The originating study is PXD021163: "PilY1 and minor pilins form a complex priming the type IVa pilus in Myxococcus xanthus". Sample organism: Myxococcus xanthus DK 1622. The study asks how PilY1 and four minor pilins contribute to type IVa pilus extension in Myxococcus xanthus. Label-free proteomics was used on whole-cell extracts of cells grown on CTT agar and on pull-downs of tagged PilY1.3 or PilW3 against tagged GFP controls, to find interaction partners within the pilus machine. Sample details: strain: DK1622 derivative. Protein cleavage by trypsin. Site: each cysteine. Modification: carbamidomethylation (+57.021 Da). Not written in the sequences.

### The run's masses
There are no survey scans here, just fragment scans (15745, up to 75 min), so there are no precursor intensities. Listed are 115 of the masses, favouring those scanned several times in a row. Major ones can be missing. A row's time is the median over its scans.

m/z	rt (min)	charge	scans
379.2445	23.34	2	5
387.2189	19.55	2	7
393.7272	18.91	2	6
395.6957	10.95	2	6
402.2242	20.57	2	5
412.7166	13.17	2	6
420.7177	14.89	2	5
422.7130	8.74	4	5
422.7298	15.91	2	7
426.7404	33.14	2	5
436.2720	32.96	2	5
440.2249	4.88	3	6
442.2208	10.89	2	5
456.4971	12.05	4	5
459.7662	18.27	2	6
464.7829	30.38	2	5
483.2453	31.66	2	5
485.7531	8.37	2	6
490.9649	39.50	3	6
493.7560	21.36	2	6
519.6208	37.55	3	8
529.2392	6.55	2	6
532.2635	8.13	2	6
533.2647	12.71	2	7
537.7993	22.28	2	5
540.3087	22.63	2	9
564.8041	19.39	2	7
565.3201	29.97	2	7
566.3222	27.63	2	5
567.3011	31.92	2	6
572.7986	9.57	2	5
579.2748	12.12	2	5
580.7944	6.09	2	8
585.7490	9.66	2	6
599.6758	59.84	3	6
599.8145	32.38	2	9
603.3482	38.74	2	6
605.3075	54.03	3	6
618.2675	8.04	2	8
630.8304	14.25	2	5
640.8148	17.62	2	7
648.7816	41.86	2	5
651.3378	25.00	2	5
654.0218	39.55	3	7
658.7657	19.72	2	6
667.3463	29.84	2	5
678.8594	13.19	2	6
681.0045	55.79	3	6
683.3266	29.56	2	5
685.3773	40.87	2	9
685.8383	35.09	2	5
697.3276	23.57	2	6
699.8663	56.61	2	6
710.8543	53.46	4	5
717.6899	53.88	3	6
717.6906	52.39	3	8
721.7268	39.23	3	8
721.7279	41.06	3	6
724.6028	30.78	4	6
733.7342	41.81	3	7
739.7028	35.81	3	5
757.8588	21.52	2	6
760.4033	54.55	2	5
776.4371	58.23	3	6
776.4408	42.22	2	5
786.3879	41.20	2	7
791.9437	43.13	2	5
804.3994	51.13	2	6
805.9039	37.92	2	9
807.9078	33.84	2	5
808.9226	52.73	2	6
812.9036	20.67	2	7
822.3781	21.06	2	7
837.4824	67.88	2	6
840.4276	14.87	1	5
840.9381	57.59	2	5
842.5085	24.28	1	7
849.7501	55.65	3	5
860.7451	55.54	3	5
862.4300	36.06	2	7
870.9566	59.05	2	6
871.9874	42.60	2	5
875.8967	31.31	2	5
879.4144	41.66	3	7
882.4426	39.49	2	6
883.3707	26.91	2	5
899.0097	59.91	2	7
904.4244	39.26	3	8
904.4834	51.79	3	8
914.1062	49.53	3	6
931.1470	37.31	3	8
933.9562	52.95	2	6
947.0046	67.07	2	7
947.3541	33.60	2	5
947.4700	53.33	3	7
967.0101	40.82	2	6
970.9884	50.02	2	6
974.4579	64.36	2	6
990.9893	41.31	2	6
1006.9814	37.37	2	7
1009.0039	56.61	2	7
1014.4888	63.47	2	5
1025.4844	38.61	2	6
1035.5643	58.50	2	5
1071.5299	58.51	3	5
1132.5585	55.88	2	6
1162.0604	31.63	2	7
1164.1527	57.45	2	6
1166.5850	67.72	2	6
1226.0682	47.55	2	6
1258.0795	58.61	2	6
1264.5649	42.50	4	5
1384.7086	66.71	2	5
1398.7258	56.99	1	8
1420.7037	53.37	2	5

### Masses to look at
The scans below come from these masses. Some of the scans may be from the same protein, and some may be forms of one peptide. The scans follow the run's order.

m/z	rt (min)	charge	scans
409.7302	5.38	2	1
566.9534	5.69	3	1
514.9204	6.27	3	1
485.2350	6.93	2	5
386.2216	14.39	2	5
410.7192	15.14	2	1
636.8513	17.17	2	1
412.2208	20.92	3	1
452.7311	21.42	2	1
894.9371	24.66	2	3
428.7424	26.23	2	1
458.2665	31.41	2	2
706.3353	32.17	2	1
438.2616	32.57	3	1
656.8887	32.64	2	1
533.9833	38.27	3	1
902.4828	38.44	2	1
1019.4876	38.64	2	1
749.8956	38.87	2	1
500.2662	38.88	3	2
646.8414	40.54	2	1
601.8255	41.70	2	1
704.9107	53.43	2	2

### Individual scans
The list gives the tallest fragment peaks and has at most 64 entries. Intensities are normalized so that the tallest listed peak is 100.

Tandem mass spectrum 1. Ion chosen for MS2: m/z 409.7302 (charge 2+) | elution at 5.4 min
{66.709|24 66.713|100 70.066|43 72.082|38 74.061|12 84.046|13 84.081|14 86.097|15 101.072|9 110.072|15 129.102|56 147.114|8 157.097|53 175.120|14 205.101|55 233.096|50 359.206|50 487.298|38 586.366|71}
Match: TMVKPSR
Confidence in the match: near certain
Protein: Uncharacterized protein (MXAN_7212, Q1CW98)
Matched peaks:
imm P 70.07
imm V 72.08
a1 74.06
imm K-NH3 84.08
y1 175.12
a2 205.10
b2 233.10
y3 359.21
y4 487.30
y5 586.37

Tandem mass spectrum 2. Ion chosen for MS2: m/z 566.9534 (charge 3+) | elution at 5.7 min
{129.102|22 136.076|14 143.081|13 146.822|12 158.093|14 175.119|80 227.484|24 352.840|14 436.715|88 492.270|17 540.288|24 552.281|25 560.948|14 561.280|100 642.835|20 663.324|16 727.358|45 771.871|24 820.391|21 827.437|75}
Match: REEATERPVAGEQAR
Confidence in the match: near certain
Protein: Conserved domain protein (MXAN_3931, Q1D5G2)
Matched peaks:
y1-NH3 158.09
y1 175.12
b7^2 436.72
y9^2 492.27
precursor-H2O^3 560.95
precursor-NH3^3 561.28
y12^2 642.84
b12^2 663.32
b13^2 727.36
y14^2 771.87
y8 827.44

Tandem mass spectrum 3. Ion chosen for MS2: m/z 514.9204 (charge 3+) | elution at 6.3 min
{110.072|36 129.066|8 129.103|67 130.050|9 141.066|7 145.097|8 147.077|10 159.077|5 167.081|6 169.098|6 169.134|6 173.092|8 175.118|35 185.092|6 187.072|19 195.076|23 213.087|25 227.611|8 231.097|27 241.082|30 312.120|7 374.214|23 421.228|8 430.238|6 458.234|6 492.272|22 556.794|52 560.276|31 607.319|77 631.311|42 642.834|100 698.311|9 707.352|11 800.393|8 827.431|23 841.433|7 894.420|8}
Against scan 2, this peptide measures about 156.10 Da lighter. The peaks in common include scan 2's y1, y8, y9^2 and y12^2.
Match: EEATERPVAGEQAR
Confidence in the match: near certain
Protein: Conserved domain protein (MXAN_3931, Q1D5G2)
Matched peaks:
int AG 129.07
int AT-CO 145.10
int GE-CO 159.08
int AT 173.09
y1 175.12
int GE 187.07
a2 231.10
b2-H2O 241.08
b3-H2O 312.12
y3 374.21
int ATER 458.23
y9^2 492.27
y10^2 556.79
y5 560.28
y11^2 607.32
y6 631.31
y12^2 642.83
b6-H2O 698.31
y13^2 707.35
y8 827.43
b8-H2O 894.42

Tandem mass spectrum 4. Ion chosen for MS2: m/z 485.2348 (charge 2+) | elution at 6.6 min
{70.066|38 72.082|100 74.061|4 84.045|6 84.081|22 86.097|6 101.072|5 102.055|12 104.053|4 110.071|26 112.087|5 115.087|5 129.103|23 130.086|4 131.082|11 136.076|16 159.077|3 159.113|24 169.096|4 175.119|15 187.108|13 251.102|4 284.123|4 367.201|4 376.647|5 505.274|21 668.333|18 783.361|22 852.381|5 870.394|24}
Match: VSDYGTATR
Confidence in the match: near certain
Protein: Uncharacterized protein (MXAN_7212, Q1CW98)
Matched peaks:
imm V 72.08
imm T 74.06
imm R-NH3 112.09
int GT-CO 131.08
imm Y 136.08
int GT 159.08
a2 159.11
b2-H2O 169.10
y1 175.12
b2 187.11
b3-H2O 284.12
y5 505.27
y6 668.33
y7 783.36
y8-H2O 852.38
y8 870.39

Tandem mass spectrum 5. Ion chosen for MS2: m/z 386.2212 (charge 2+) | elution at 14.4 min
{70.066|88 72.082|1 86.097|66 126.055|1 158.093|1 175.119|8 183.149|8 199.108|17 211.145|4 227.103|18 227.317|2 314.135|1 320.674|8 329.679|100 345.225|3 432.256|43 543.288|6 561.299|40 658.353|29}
Match: LPESGLR
Confidence in the match: near certain
Protein: Uncharacterized protein (MXAN_7212, Q1CW98)
Matched peaks:
imm P 70.07
imm L/I 86.10
y1-NH3 158.09
y1 175.12
a2 183.15
int PE-CO 199.11
b2 211.15
int PE 227.10
int PES 314.14
y6-H2O^2 320.67
y6^2 329.68
y3 345.23
y4 432.26
y5-H2O 543.29
y5 561.30
y6 658.35

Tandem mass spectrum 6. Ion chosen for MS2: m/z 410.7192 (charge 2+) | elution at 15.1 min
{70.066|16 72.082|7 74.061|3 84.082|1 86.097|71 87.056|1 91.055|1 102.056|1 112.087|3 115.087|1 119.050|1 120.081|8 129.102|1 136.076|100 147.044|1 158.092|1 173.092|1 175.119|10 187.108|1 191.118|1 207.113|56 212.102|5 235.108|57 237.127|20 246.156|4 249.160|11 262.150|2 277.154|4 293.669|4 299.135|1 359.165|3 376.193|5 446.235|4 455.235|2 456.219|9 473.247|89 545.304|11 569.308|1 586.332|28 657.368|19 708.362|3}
Match: YALPNSR
Confidence in the match: near certain
Protein: ATP-dependent Clp protease proteolytic subunit 2 (clpP2, O30612)
Matched peaks:
imm P 70.07
imm L/I 86.10
imm N 87.06
imm R-NH3 112.09
imm Y 136.08
y1-NH3 158.09
y1 175.12
a2 207.11
int PN 212.10
b2 235.11
y4^2 237.13
y2 262.15
y5^2 293.67
int PNS 299.14
y3-NH3 359.17
y3 376.19
y4-H2O 455.24
y4-NH3 456.22
y4 473.25
y5-NH3 569.31
y5 586.33
y6 657.37

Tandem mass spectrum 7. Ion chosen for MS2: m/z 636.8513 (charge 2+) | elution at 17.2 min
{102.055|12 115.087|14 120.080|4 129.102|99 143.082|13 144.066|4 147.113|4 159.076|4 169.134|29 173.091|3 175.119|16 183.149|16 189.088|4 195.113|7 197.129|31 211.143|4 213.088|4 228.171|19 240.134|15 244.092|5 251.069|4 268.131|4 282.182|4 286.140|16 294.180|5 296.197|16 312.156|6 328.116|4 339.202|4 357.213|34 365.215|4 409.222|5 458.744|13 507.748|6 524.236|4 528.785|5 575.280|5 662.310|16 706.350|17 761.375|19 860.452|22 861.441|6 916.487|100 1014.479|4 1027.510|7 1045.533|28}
Match: VKEPIAPEYAR
Confidence in the match: near certain
Protein: Alanine dehydrogenase (ald, Q1D4V2)
Matched peaks:
imm E 102.06
y1 175.12
b2-NH3 211.14
b2 228.17
int PIA 282.18
b3-H2O 339.20
b3 357.21
y3 409.22
y8^2 458.74
y6 706.35
y8 916.49
y9-H2O 1027.51
y9 1045.53
Looks chimeric with: DTPVVVSGGANEK (2+), giving y1 147.11, y6 575.28, y7 662.31, y8 761.38, y9 860.45

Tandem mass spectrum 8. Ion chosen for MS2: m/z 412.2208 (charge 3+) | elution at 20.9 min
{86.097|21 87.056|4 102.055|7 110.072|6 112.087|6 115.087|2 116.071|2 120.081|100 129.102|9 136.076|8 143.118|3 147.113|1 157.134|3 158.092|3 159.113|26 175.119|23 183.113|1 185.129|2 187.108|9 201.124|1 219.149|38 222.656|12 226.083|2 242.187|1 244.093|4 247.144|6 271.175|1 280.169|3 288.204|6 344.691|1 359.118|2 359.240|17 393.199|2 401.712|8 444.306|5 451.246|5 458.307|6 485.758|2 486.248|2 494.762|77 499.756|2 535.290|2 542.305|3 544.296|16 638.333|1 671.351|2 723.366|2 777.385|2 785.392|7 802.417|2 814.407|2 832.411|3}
Match: FVSVNEDLRR
Confidence in the match: near certain
Protein: PBS lyase HEAT-like repeat protein (MXAN_1397, Q1DCG9)
Matched peaks:
imm L/I 86.10
imm N 87.06
imm E 102.06
imm R-NH3 112.09
imm F 120.08
y1-NH3 158.09
int VS-CO 159.11
y1 175.12
int VS 187.11
a2 219.15
y3^2 222.66
int NE-H2O 226.08
int NE 244.09
b2 247.14
y4^2 280.17
y5^2 344.69
int NED 359.12
y6-NH3^2 393.20
y6^2 401.71
y3 444.31
y7^2 451.25
y8-H2O^2 485.76
y8-NH3^2 486.25
y8^2 494.76
y9-H2O^2 535.29
y4-NH3 542.31
y9^2 544.30
y5-NH3 671.35
y6-NH3 785.39
y6 802.42

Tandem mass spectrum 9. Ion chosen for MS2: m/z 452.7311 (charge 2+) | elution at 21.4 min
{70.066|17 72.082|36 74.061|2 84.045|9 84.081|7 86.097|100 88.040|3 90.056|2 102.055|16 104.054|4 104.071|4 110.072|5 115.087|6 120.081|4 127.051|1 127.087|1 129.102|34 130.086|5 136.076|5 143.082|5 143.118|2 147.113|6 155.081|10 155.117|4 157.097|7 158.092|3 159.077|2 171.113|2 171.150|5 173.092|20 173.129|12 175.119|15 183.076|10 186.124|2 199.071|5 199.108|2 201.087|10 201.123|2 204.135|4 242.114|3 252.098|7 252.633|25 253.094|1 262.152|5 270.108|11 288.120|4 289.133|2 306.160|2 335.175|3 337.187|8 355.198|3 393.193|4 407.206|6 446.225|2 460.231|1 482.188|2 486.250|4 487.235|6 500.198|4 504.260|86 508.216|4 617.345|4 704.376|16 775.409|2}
Match: EASLPTMR
Confidence in the match: near certain
Protein: PBS lyase HEAT-like repeat protein (MXAN_1397, Q1DCG9)
Matched peaks:
imm P 70.07
imm T 74.06
imm E-H2O 84.05
imm L/I 86.10
a1 102.06
imm M 104.05
y1-NH3 158.09
int AS 159.08
int PT-CO 171.11
a2 173.09
int SL-CO 173.13
y1 175.12
b2-H2O 183.08
int PT 199.11
b2 201.09
int SL 201.12
y4^2 252.63
b3-H2O 270.11
b3 288.12
y2-NH3 289.13
y2 306.16
y3 407.21
y4-H2O 486.25
y4-NH3 487.24
y4 504.26
y5 617.35
y6 704.38
y7 775.41

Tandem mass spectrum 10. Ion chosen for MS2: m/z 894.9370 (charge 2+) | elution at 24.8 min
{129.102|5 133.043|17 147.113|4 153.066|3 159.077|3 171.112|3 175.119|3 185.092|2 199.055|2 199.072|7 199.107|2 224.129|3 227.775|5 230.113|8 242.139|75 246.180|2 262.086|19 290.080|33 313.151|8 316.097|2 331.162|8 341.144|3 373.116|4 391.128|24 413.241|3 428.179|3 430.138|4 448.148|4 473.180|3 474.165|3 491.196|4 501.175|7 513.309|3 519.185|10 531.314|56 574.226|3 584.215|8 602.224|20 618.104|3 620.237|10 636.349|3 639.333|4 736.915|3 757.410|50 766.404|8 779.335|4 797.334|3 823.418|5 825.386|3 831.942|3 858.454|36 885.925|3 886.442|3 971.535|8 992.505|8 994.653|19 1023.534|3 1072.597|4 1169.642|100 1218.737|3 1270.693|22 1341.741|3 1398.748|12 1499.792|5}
Match: CETGATPTITPEPSTVK
Confidence in the match: near certain
Protein: Uncharacterized protein (MXAN_7212, Q1CW98)
Matched peaks:
y1-H2O 129.10
a1 133.04
y1 147.11
int TG 159.08
int TP-CO 171.11
int PS 185.09
int TP 199.11
int TGA 230.11
y2 246.18
a2 262.09
b2 290.08
int TGAT 331.16
b3-H2O 373.12
b3 391.13
int TPTI 413.24
b4-H2O 430.14
b4 448.15
a5 491.20
b5-H2O 501.18
y5-H2O 513.31
b5 519.19
y5 531.31
b6-H2O 602.22
b6 620.24
int PTITPE 639.33
y7 757.41
y8 858.45
precursor-H2O^2 885.93
y9 971.54
y10 1072.60
y11 1169.64
y12 1270.69
y13 1341.74
y14 1398.75
y15 1499.79

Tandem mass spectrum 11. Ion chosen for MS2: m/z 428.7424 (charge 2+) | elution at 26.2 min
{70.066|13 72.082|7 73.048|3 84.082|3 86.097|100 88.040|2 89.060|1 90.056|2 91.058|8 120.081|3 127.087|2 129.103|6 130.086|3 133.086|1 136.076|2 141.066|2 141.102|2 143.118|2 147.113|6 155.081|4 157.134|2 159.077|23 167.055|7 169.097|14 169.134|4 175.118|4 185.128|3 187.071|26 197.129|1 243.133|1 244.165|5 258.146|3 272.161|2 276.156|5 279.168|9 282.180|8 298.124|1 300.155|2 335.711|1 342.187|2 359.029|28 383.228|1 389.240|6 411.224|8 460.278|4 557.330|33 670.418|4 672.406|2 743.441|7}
Match: DALPALEK
Confidence in the match: near certain
Protein: PBS lyase HEAT-like repeat protein (MXAN_1397, Q1DCG9)
Matched peaks:
imm P 70.07
imm K-NH3 84.08
imm L/I 86.10
a1 88.04
y1-H2O 129.10
y1-NH3 130.09
int PA-CO 141.10
y1 147.11
int AL-CO 157.13
a2 159.08
int PA 169.10
int AL 185.13
b2 187.07
int LE 243.13
y2-H2O 258.15
a3 272.16
y2 276.16
y5^2 279.17
int ALP 282.18
b3 300.16
y6^2 335.71
y3 389.24
int PALE 411.22
y4 460.28
y5 557.33
y6 670.42

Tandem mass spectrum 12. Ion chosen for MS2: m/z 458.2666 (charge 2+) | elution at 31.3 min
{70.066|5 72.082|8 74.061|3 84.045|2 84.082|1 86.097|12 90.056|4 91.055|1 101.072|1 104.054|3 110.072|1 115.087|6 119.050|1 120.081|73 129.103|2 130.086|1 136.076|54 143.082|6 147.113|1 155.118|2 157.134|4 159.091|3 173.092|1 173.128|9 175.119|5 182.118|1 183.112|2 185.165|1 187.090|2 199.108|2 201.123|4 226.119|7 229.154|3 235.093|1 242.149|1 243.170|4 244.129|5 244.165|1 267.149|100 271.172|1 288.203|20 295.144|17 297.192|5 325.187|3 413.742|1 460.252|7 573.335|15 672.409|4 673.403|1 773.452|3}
Match: AATVLGDLR
Confidence in the match: near certain
Protein: PBS lyase HEAT-like repeat protein (MXAN_1397, Q1DCG9)
Matched peaks:
imm V 72.08
imm T 74.06
imm L/I 86.10
a2 115.09
b2 143.08
y1 175.12
b3-H2O 226.12
b3 244.13
y2 288.20
b4-H2O 325.19
y8-H2O^2 413.74
y4 460.25
y5 573.34
y6 672.41
y7 773.45

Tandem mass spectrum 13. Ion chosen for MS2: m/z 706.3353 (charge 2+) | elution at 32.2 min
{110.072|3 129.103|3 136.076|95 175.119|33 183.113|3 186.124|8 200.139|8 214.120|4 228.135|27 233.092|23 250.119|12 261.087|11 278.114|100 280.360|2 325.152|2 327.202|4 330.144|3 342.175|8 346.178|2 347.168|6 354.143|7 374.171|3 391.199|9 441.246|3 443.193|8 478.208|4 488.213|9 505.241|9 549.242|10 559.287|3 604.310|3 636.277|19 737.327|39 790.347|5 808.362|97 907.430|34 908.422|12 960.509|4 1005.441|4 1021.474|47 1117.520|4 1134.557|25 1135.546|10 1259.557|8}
Match: YNLNVATSAMGDR
Confidence in the match: near certain
Protein: Glycerol 3-phosphate permease (glp, Q1D8Z1)
Matched peaks:
imm Y 136.08
y1 175.12
int NV-CO 186.12
int NL-CO 200.14
int NV 214.12
int NL 228.14
a2 250.12
b2-NH3 261.09
b2 278.11
int LNV 327.20
y3-NH3 330.14
int NLN 342.18
y3 347.17
b3-NH3 374.17
b3 391.20
int NLNV 441.25
y4 478.21
b4-NH3 488.21
b4 505.24
y5 549.24
b5 604.31
y6 636.28
y7 737.33
y8-H2O 790.35
y8 808.36
y9 907.43
y10 1021.47
y11 1134.56

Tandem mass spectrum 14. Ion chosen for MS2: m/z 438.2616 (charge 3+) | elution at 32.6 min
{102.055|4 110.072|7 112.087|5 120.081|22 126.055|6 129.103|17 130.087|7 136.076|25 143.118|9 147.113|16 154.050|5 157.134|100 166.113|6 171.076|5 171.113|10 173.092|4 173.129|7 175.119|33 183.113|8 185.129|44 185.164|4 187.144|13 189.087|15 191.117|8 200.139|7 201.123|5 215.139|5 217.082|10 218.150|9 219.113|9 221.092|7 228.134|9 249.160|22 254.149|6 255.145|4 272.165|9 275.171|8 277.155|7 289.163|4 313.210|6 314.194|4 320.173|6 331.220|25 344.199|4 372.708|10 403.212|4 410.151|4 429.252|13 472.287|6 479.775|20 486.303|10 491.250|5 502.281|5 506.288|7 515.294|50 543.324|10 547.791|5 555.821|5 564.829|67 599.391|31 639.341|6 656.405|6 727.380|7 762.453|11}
Match: AIVATLGAIGDRR
Confidence in the match: near certain
Protein: PBS lyase HEAT-like repeat protein (MXAN_1397, Q1DCG9)
Matched peaks:
imm R-NH3 112.09
int VA-CO 143.12
a2 157.13
y2^2 166.11
int VA 171.11
int AT 173.09
y1 175.12
b2 185.13
int TL-CO 187.14
int TL 215.14
y2-H2O 313.21
y2-NH3 314.19
y2 331.22
y6^2 344.20
y7^2 372.71
y8^2 429.25
y9^2 479.78
y10-H2O^2 506.29
y10^2 515.29
y11-H2O^2 555.82
y11^2 564.83
y7-NH3 727.38

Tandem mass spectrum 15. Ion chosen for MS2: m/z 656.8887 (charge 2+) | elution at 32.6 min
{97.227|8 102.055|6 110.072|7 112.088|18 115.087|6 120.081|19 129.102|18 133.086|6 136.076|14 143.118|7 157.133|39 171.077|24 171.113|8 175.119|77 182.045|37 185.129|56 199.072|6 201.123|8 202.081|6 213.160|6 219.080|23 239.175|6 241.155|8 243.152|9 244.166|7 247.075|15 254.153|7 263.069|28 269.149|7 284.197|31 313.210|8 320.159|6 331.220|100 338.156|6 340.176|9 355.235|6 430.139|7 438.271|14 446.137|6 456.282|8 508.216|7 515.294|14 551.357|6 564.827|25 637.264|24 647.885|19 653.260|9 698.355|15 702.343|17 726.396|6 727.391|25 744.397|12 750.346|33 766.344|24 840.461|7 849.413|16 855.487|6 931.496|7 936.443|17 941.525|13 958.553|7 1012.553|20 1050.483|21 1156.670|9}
Same neutral mass as scan 14, in a different charge state and at about the same time. Recurring here: scan 14's b2, y1, y2, y10^2 and y11^2.
Match: AIVATLGAIGDRR
Confidence in the match: near certain
Protein: PBS lyase HEAT-like repeat protein (MXAN_1397, Q1DCG9)
Matched peaks:
imm R-NH3 112.09
int VA-CO 143.12
a2 157.13
int VA 171.11
y1 175.12
b2 185.13
int IV 213.16
b3 284.20
y2-H2O 313.21
y2 331.22
b4 355.24
b5-H2O 438.27
b5 456.28
y10^2 515.29
b6-H2O 551.36
y11^2 564.83
precursor-H2O^2 647.89
y7-H2O 726.40
y7-NH3 727.39
y8-NH3 840.46
y9-NH3 941.53
y9 958.55
y10-NH3 1012.55

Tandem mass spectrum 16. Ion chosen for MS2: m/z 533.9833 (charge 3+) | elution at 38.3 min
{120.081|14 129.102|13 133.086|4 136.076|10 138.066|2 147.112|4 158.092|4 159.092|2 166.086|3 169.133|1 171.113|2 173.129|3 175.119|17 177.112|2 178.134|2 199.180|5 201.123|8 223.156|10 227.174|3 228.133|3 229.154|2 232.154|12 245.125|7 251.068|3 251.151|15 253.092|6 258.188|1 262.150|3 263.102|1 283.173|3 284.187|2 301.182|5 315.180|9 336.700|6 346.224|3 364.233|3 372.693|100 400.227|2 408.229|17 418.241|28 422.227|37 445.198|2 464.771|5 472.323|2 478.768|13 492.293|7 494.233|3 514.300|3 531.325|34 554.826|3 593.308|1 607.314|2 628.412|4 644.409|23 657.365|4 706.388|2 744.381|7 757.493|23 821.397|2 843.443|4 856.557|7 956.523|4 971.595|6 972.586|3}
Match: HLLQHDVLILGVSR
Confidence in the match: near certain
Protein: ABC transporter, ATP-binding protein (MXAN_3208, Q1D7G4)
Matched peaks:
y1-NH3 158.09
int LG 171.11
y1 175.12
int LL-CO 199.18
a2 223.16
int LL 227.17
y2-NH3 245.13
b2 251.15
int HD 253.09
y2 262.15
b5^2 315.18
b3-H2O 346.22
b3 364.23
b6^2 372.69
y4-H2O 400.23
y4 418.24
b7^2 422.23
b8^2 478.77
b4 492.29
int LQHD 494.23
y5-NH3 514.30
y5 531.33
y10^2 554.83
y6 644.41
b6 744.38
y7 757.49
b7 843.44
y8 856.56
b8 956.52
y9 971.60

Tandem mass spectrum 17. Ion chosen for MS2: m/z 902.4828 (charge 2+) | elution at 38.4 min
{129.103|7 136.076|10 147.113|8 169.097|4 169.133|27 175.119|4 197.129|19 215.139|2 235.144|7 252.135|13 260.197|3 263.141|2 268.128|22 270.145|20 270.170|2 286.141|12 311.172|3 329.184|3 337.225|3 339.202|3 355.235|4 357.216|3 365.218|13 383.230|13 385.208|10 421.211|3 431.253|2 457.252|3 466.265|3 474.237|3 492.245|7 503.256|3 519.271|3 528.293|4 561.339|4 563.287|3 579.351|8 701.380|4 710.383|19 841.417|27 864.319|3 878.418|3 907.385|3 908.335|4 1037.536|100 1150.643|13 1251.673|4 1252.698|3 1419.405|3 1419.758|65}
Match: STPVPATLPVPSEAPANR
Confidence in the match: near certain
Protein: Glycerol 3-phosphate permease (glp, Q1D8Z1)
Matched peaks:
int PA 169.10
int PV-CO 169.13
y1 175.12
int PV 197.13
int TL 215.14
int PAT-H2O 252.14
b3-H2O 268.13
int PAT 270.15
b3 286.14
a4 357.22
int PVPA 365.22
int PATL 383.23
b4 385.21
y4 457.25
int PVPAT 466.27
y10^2 519.27
y5 528.29
int PVPATL 579.35
y14-H2O^2 701.38
y14^2 710.38
y8 841.42
y10 1037.54
y12 1251.67
y14 1419.76

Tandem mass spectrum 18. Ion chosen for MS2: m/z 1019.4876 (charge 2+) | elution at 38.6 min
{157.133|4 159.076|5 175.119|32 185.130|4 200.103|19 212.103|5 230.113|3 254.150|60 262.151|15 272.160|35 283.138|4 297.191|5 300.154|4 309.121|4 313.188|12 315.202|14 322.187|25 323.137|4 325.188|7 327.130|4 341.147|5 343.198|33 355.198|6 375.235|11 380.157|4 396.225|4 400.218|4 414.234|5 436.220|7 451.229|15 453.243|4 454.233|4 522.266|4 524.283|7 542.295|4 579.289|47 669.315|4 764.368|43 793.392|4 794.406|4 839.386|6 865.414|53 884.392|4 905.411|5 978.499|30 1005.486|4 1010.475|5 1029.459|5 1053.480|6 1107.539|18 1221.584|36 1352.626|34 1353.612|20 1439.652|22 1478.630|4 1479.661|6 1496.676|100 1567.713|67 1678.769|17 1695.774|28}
Match: GTLAQAGSMNELTGQGAEFR
Confidence in the match: near certain
Protein: ABC transporter, ATP-binding protein (MXAN_3208, Q1D7G4)
Matched peaks:
int LA-CO 157.13
b2 159.08
y1 175.12
int LA 185.13
int AQ 200.10
b3-H2O 254.15
b3 272.16
int LAQ 313.19
a4 315.20
y2 322.19
b4-H2O 325.19
b4 343.20
int LTGQ 400.22
int TLAQ 414.23
y3 451.23
b5-H2O 453.24
b5-NH3 454.23
y4 522.27
b6-H2O 524.28
b6 542.30
y5 579.29
b8-NH3 669.32
y7 764.37
y16-H2O^2 839.39
y8 865.41
y9 978.50
precursor-H2O^2 1010.48
y10 1107.54
y11 1221.58
y12 1352.63
y13 1439.65
y14-NH3 1479.66
y14 1496.68
y15 1567.71
y16 1695.77

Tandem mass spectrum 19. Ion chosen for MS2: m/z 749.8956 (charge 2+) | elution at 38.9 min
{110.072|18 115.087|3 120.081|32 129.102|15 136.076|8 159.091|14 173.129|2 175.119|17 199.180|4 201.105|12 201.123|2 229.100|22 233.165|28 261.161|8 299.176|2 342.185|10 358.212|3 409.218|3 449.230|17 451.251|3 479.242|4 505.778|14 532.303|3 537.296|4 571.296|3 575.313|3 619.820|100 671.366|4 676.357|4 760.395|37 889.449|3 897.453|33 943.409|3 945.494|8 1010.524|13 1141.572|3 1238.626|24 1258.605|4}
Match: FLPMLHGQLGTER
Confidence in the match: near certain
Protein: PBS lyase HEAT-like repeat protein (MXAN_1397, Q1DCG9)
Matched peaks:
imm H 110.07
imm F 120.08
y1 175.12
int PM-CO 201.11
int PM 229.10
a2 233.17
b2 261.16
int LPM 342.19
b3 358.21
y8^2 449.23
int PMLH 479.24
y9^2 505.78
y10^2 571.30
y5 575.31
y11^2 619.82
y12^2 676.36
y7 760.40
y8 897.45
y9 1010.52
y10 1141.57
y11 1238.63

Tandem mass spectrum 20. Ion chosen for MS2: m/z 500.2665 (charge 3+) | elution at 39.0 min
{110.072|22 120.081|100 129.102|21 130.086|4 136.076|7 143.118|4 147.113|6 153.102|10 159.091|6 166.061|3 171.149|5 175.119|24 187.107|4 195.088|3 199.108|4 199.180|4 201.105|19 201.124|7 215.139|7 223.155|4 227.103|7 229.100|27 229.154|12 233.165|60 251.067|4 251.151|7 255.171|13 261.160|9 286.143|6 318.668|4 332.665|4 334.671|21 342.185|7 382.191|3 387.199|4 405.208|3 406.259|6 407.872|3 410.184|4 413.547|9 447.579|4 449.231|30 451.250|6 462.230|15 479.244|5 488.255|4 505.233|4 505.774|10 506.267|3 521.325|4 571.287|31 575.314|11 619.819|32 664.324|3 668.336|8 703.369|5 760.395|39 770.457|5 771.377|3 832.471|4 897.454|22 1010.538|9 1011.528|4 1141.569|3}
Same neutral mass as scan 19, at another charge and at about the same time. Recurring here: that scan's y7, y8, y8^2, y9, y9^2, y10, y10^2 and y11^2.
Match: FLPMLHGQLGTER
Confidence in the match: near certain
Protein: PBS lyase HEAT-like repeat protein (MXAN_1397, Q1DCG9)
Matched peaks:
imm H 110.07
imm F 120.08
y1 175.12
int HG 195.09
int PM-CO 201.11
int LH-CO 223.16
int PM 229.10
a2 233.17
int LH 251.15
b2 261.16
int LPM 342.19
int MLH 382.19
y3-H2O 387.20
y3 405.21
y11^3 413.55
y8^2 449.23
y4 462.23
int PMLH 479.24
y9^2 505.77
y10^2 571.29
y5 575.31
y11^2 619.82
int PMLHGQ 664.32
y6 703.37
y7 760.40
y8 897.45
y9 1010.54
y10 1141.57

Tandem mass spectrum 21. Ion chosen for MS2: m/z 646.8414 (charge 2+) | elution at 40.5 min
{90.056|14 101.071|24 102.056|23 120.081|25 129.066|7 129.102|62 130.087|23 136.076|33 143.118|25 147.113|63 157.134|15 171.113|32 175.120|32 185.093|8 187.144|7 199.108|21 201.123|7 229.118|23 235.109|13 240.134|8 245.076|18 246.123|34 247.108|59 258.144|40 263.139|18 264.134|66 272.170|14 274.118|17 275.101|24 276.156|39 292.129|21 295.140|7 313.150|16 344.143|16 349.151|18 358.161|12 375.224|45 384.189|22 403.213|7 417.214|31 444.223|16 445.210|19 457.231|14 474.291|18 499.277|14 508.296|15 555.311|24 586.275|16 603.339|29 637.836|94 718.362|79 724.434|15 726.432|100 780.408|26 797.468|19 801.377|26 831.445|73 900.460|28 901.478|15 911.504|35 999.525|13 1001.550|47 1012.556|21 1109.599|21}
Match: QYGLIDEVVEK
Confidence in the match: near certain
Protein: ATP-dependent Clp protease proteolytic subunit 2 (clpP2, O30612)
Matched peaks:
a1 101.07
imm E 102.06
y1-H2O 129.10
y1-NH3 130.09
imm Y 136.08
int GL-CO 143.12
y1 147.11
int GL 171.11
int ID-CO 201.12
int ID 229.12
int DE 245.08
y2-H2O 258.14
a2 264.13
b2-H2O 274.12
b2-NH3 275.10
y2 276.16
b2 292.13
int DEV 344.14
b3 349.15
int IDE 358.16
y3 375.22
b4-H2O 444.22
b4-NH3 445.21
int IDEV 457.23
y4 474.29
y5 603.34
precursor-H2O^2 637.84
y6 718.36
b7-H2O 801.38
y7 831.45
y9 1001.55

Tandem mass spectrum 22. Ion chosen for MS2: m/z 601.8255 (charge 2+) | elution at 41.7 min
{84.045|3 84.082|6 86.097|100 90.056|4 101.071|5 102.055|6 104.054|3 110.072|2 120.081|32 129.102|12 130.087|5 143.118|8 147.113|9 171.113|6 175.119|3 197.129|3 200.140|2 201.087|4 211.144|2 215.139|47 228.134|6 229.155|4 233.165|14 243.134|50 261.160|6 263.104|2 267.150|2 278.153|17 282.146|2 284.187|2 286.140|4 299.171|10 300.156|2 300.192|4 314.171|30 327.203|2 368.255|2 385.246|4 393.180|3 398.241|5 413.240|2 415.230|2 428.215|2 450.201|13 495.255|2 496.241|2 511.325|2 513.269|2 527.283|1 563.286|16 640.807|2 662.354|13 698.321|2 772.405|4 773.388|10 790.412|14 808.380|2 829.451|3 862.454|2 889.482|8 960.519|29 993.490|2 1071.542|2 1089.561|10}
Match: IEAVQVLGDMK
Confidence in the match: near certain
Protein: PBS lyase HEAT-like repeat protein (MXAN_1397, Q1DCG9)
Matched peaks:
imm E-H2O 84.05
imm K-NH3 84.08
imm L/I 86.10
imm Q 101.07
imm E 102.06
imm M 104.05
y1-H2O 129.10
y1-NH3 130.09
int AV-CO 143.12
y1 147.11
int AV 171.11
int VQ-CO 200.14
int EA 201.09
a2 215.14
int VQ 228.13
b2 243.13
y2 278.15
y5^2 282.15
int LGD 286.14
int AVQ 299.17
int EAV 300.16
b3 314.17
int VQV 327.20
a4 385.25
y3 393.18
int AVQV 398.24
b4 413.24
int EAVQ 428.22
y4 450.20
y5 563.29
y6 662.35
y7-H2O 772.41
y7-NH3 773.39
y7 790.41
y8 889.48
y9 960.52
y10-H2O 1071.54
y10 1089.56

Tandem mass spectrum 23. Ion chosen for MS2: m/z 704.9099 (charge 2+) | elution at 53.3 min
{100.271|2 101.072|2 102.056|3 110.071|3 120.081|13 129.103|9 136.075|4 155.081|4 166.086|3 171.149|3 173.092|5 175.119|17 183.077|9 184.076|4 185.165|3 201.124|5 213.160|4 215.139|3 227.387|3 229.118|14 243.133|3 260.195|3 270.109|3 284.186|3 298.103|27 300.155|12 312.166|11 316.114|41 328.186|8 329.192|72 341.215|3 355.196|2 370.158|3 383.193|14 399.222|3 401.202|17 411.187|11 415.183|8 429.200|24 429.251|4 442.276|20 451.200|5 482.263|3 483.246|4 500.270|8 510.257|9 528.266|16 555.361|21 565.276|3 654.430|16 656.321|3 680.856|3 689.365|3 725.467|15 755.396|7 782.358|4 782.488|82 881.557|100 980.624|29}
Match: EADLVVGAVLIPGR
Confidence in the match: near certain
Protein: Alanine dehydrogenase (ald, Q1D4V2)
Matched peaks:
a1 102.06
int PG 155.08
a2 173.09
y1 175.12
b2-H2O 183.08
int LV-CO 185.17
int DL-CO 201.12
int LV 213.16
int DL 229.12
b3-H2O 298.10
int ADL 300.16
y3-NH3 312.17
b3 316.11
int DLV 328.19
y3 329.19
int ADLV 399.22
a4 401.20
b4-H2O 411.19
b4 429.20
y4 442.28
a5 500.27
b5-H2O 510.26
b5 528.27
y5 555.36
y6 654.43
y7 725.47
b8 755.40
y8 782.49
y9 881.56
y10 980.62

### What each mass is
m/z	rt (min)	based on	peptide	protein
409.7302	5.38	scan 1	TMVKPSR	Uncharacterized protein (Q1CW98)
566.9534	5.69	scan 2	REEATERPVAGEQAR	Conserved domain protein (Q1D5G2)
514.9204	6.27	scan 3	EEATERPVAGEQAR	Conserved domain protein (Q1D5G2)
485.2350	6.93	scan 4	VSDYGTATR	Uncharacterized protein (Q1CW98)
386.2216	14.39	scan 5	LPESGLR	Uncharacterized protein (Q1CW98)
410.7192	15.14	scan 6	YALPNSR	clpP2
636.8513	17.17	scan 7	VKEPIAPEYAR	ald
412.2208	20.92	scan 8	FVSVNEDLRR	PBS lyase HEAT-like repeat protein (Q1DCG9)
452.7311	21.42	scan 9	EASLPTMR	PBS lyase HEAT-like repeat protein (Q1DCG9)
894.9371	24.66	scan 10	CETGATPTITPEPSTVK	Uncharacterized protein (Q1CW98)
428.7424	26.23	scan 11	DALPALEK	PBS lyase HEAT-like repeat protein (Q1DCG9)
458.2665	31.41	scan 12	AATVLGDLR	PBS lyase HEAT-like repeat protein (Q1DCG9)
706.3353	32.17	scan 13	YNLNVATSAMGDR	glp
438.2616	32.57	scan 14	AIVATLGAIGDRR	PBS lyase HEAT-like repeat protein (Q1DCG9)
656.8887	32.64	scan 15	AIVATLGAIGDRR	PBS lyase HEAT-like repeat protein (Q1DCG9)
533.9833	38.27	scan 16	HLLQHDVLILGVSR	ABC transporter, ATP-binding protein (Q1D7G4)
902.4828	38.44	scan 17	STPVPATLPVPSEAPANR	glp
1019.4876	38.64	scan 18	GTLAQAGSMNELTGQGAEFR	ABC transporter, ATP-binding protein (Q1D7G4)
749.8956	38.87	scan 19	FLPMLHGQLGTER	PBS lyase HEAT-like repeat protein (Q1DCG9)
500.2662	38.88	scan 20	FLPMLHGQLGTER	PBS lyase HEAT-like repeat protein (Q1DCG9)
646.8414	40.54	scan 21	QYGLIDEVVEK	clpP2
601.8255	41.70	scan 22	IEAVQVLGDMK	PBS lyase HEAT-like repeat protein (Q1DCG9)
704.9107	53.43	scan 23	EADLVVGAVLIPGR	ald

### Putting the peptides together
- Scans 1, 4, 5 and 10: 4 peptides of Uncharacterized protein (MXAN_7212, Q1CW98). These scans cover residues 49-55, 80-86 and 115-140 of its 148 residues.
- Scans 2 and 3: 2 peptides of Conserved domain protein (MXAN_3931, Q1D5G2). These scans cover residues 270-284 of its 290 residues.
- Scans 6 and 21: 2 peptides of ATP-dependent Clp protease proteolytic subunit 2 (clpP2, O30612). These scans cover residues 112-118 and 181-191 of its 203 residues.
- Scans 7 and 23: 2 peptides of Alanine dehydrogenase (ald, Q1D4V2). These scans cover residues 74-84 and 232-245 of its 374 residues.
- Scans 8, 9, 11, 12, 14, 15, 19, 20 and 22: 7 peptides of PBS lyase HEAT-like repeat protein (MXAN_1397, Q1DCG9). These scans cover residues 60-72, 115-127, 145-155, 257-265, 336-343, 495-502 and 514-523 of its 531 residues.
- Scans 13 and 17: 2 peptides of Glycerol 3-phosphate permease (glp, Q1D8Z1). These scans cover residues 62-74 and 465-482 of its 487 residues.
- Scans 16 and 18: 2 peptides of ABC transporter, ATP-binding protein (MXAN_3208, Q1D7G4). These scans cover residues 208-227 and 277-290 of its 302 residues.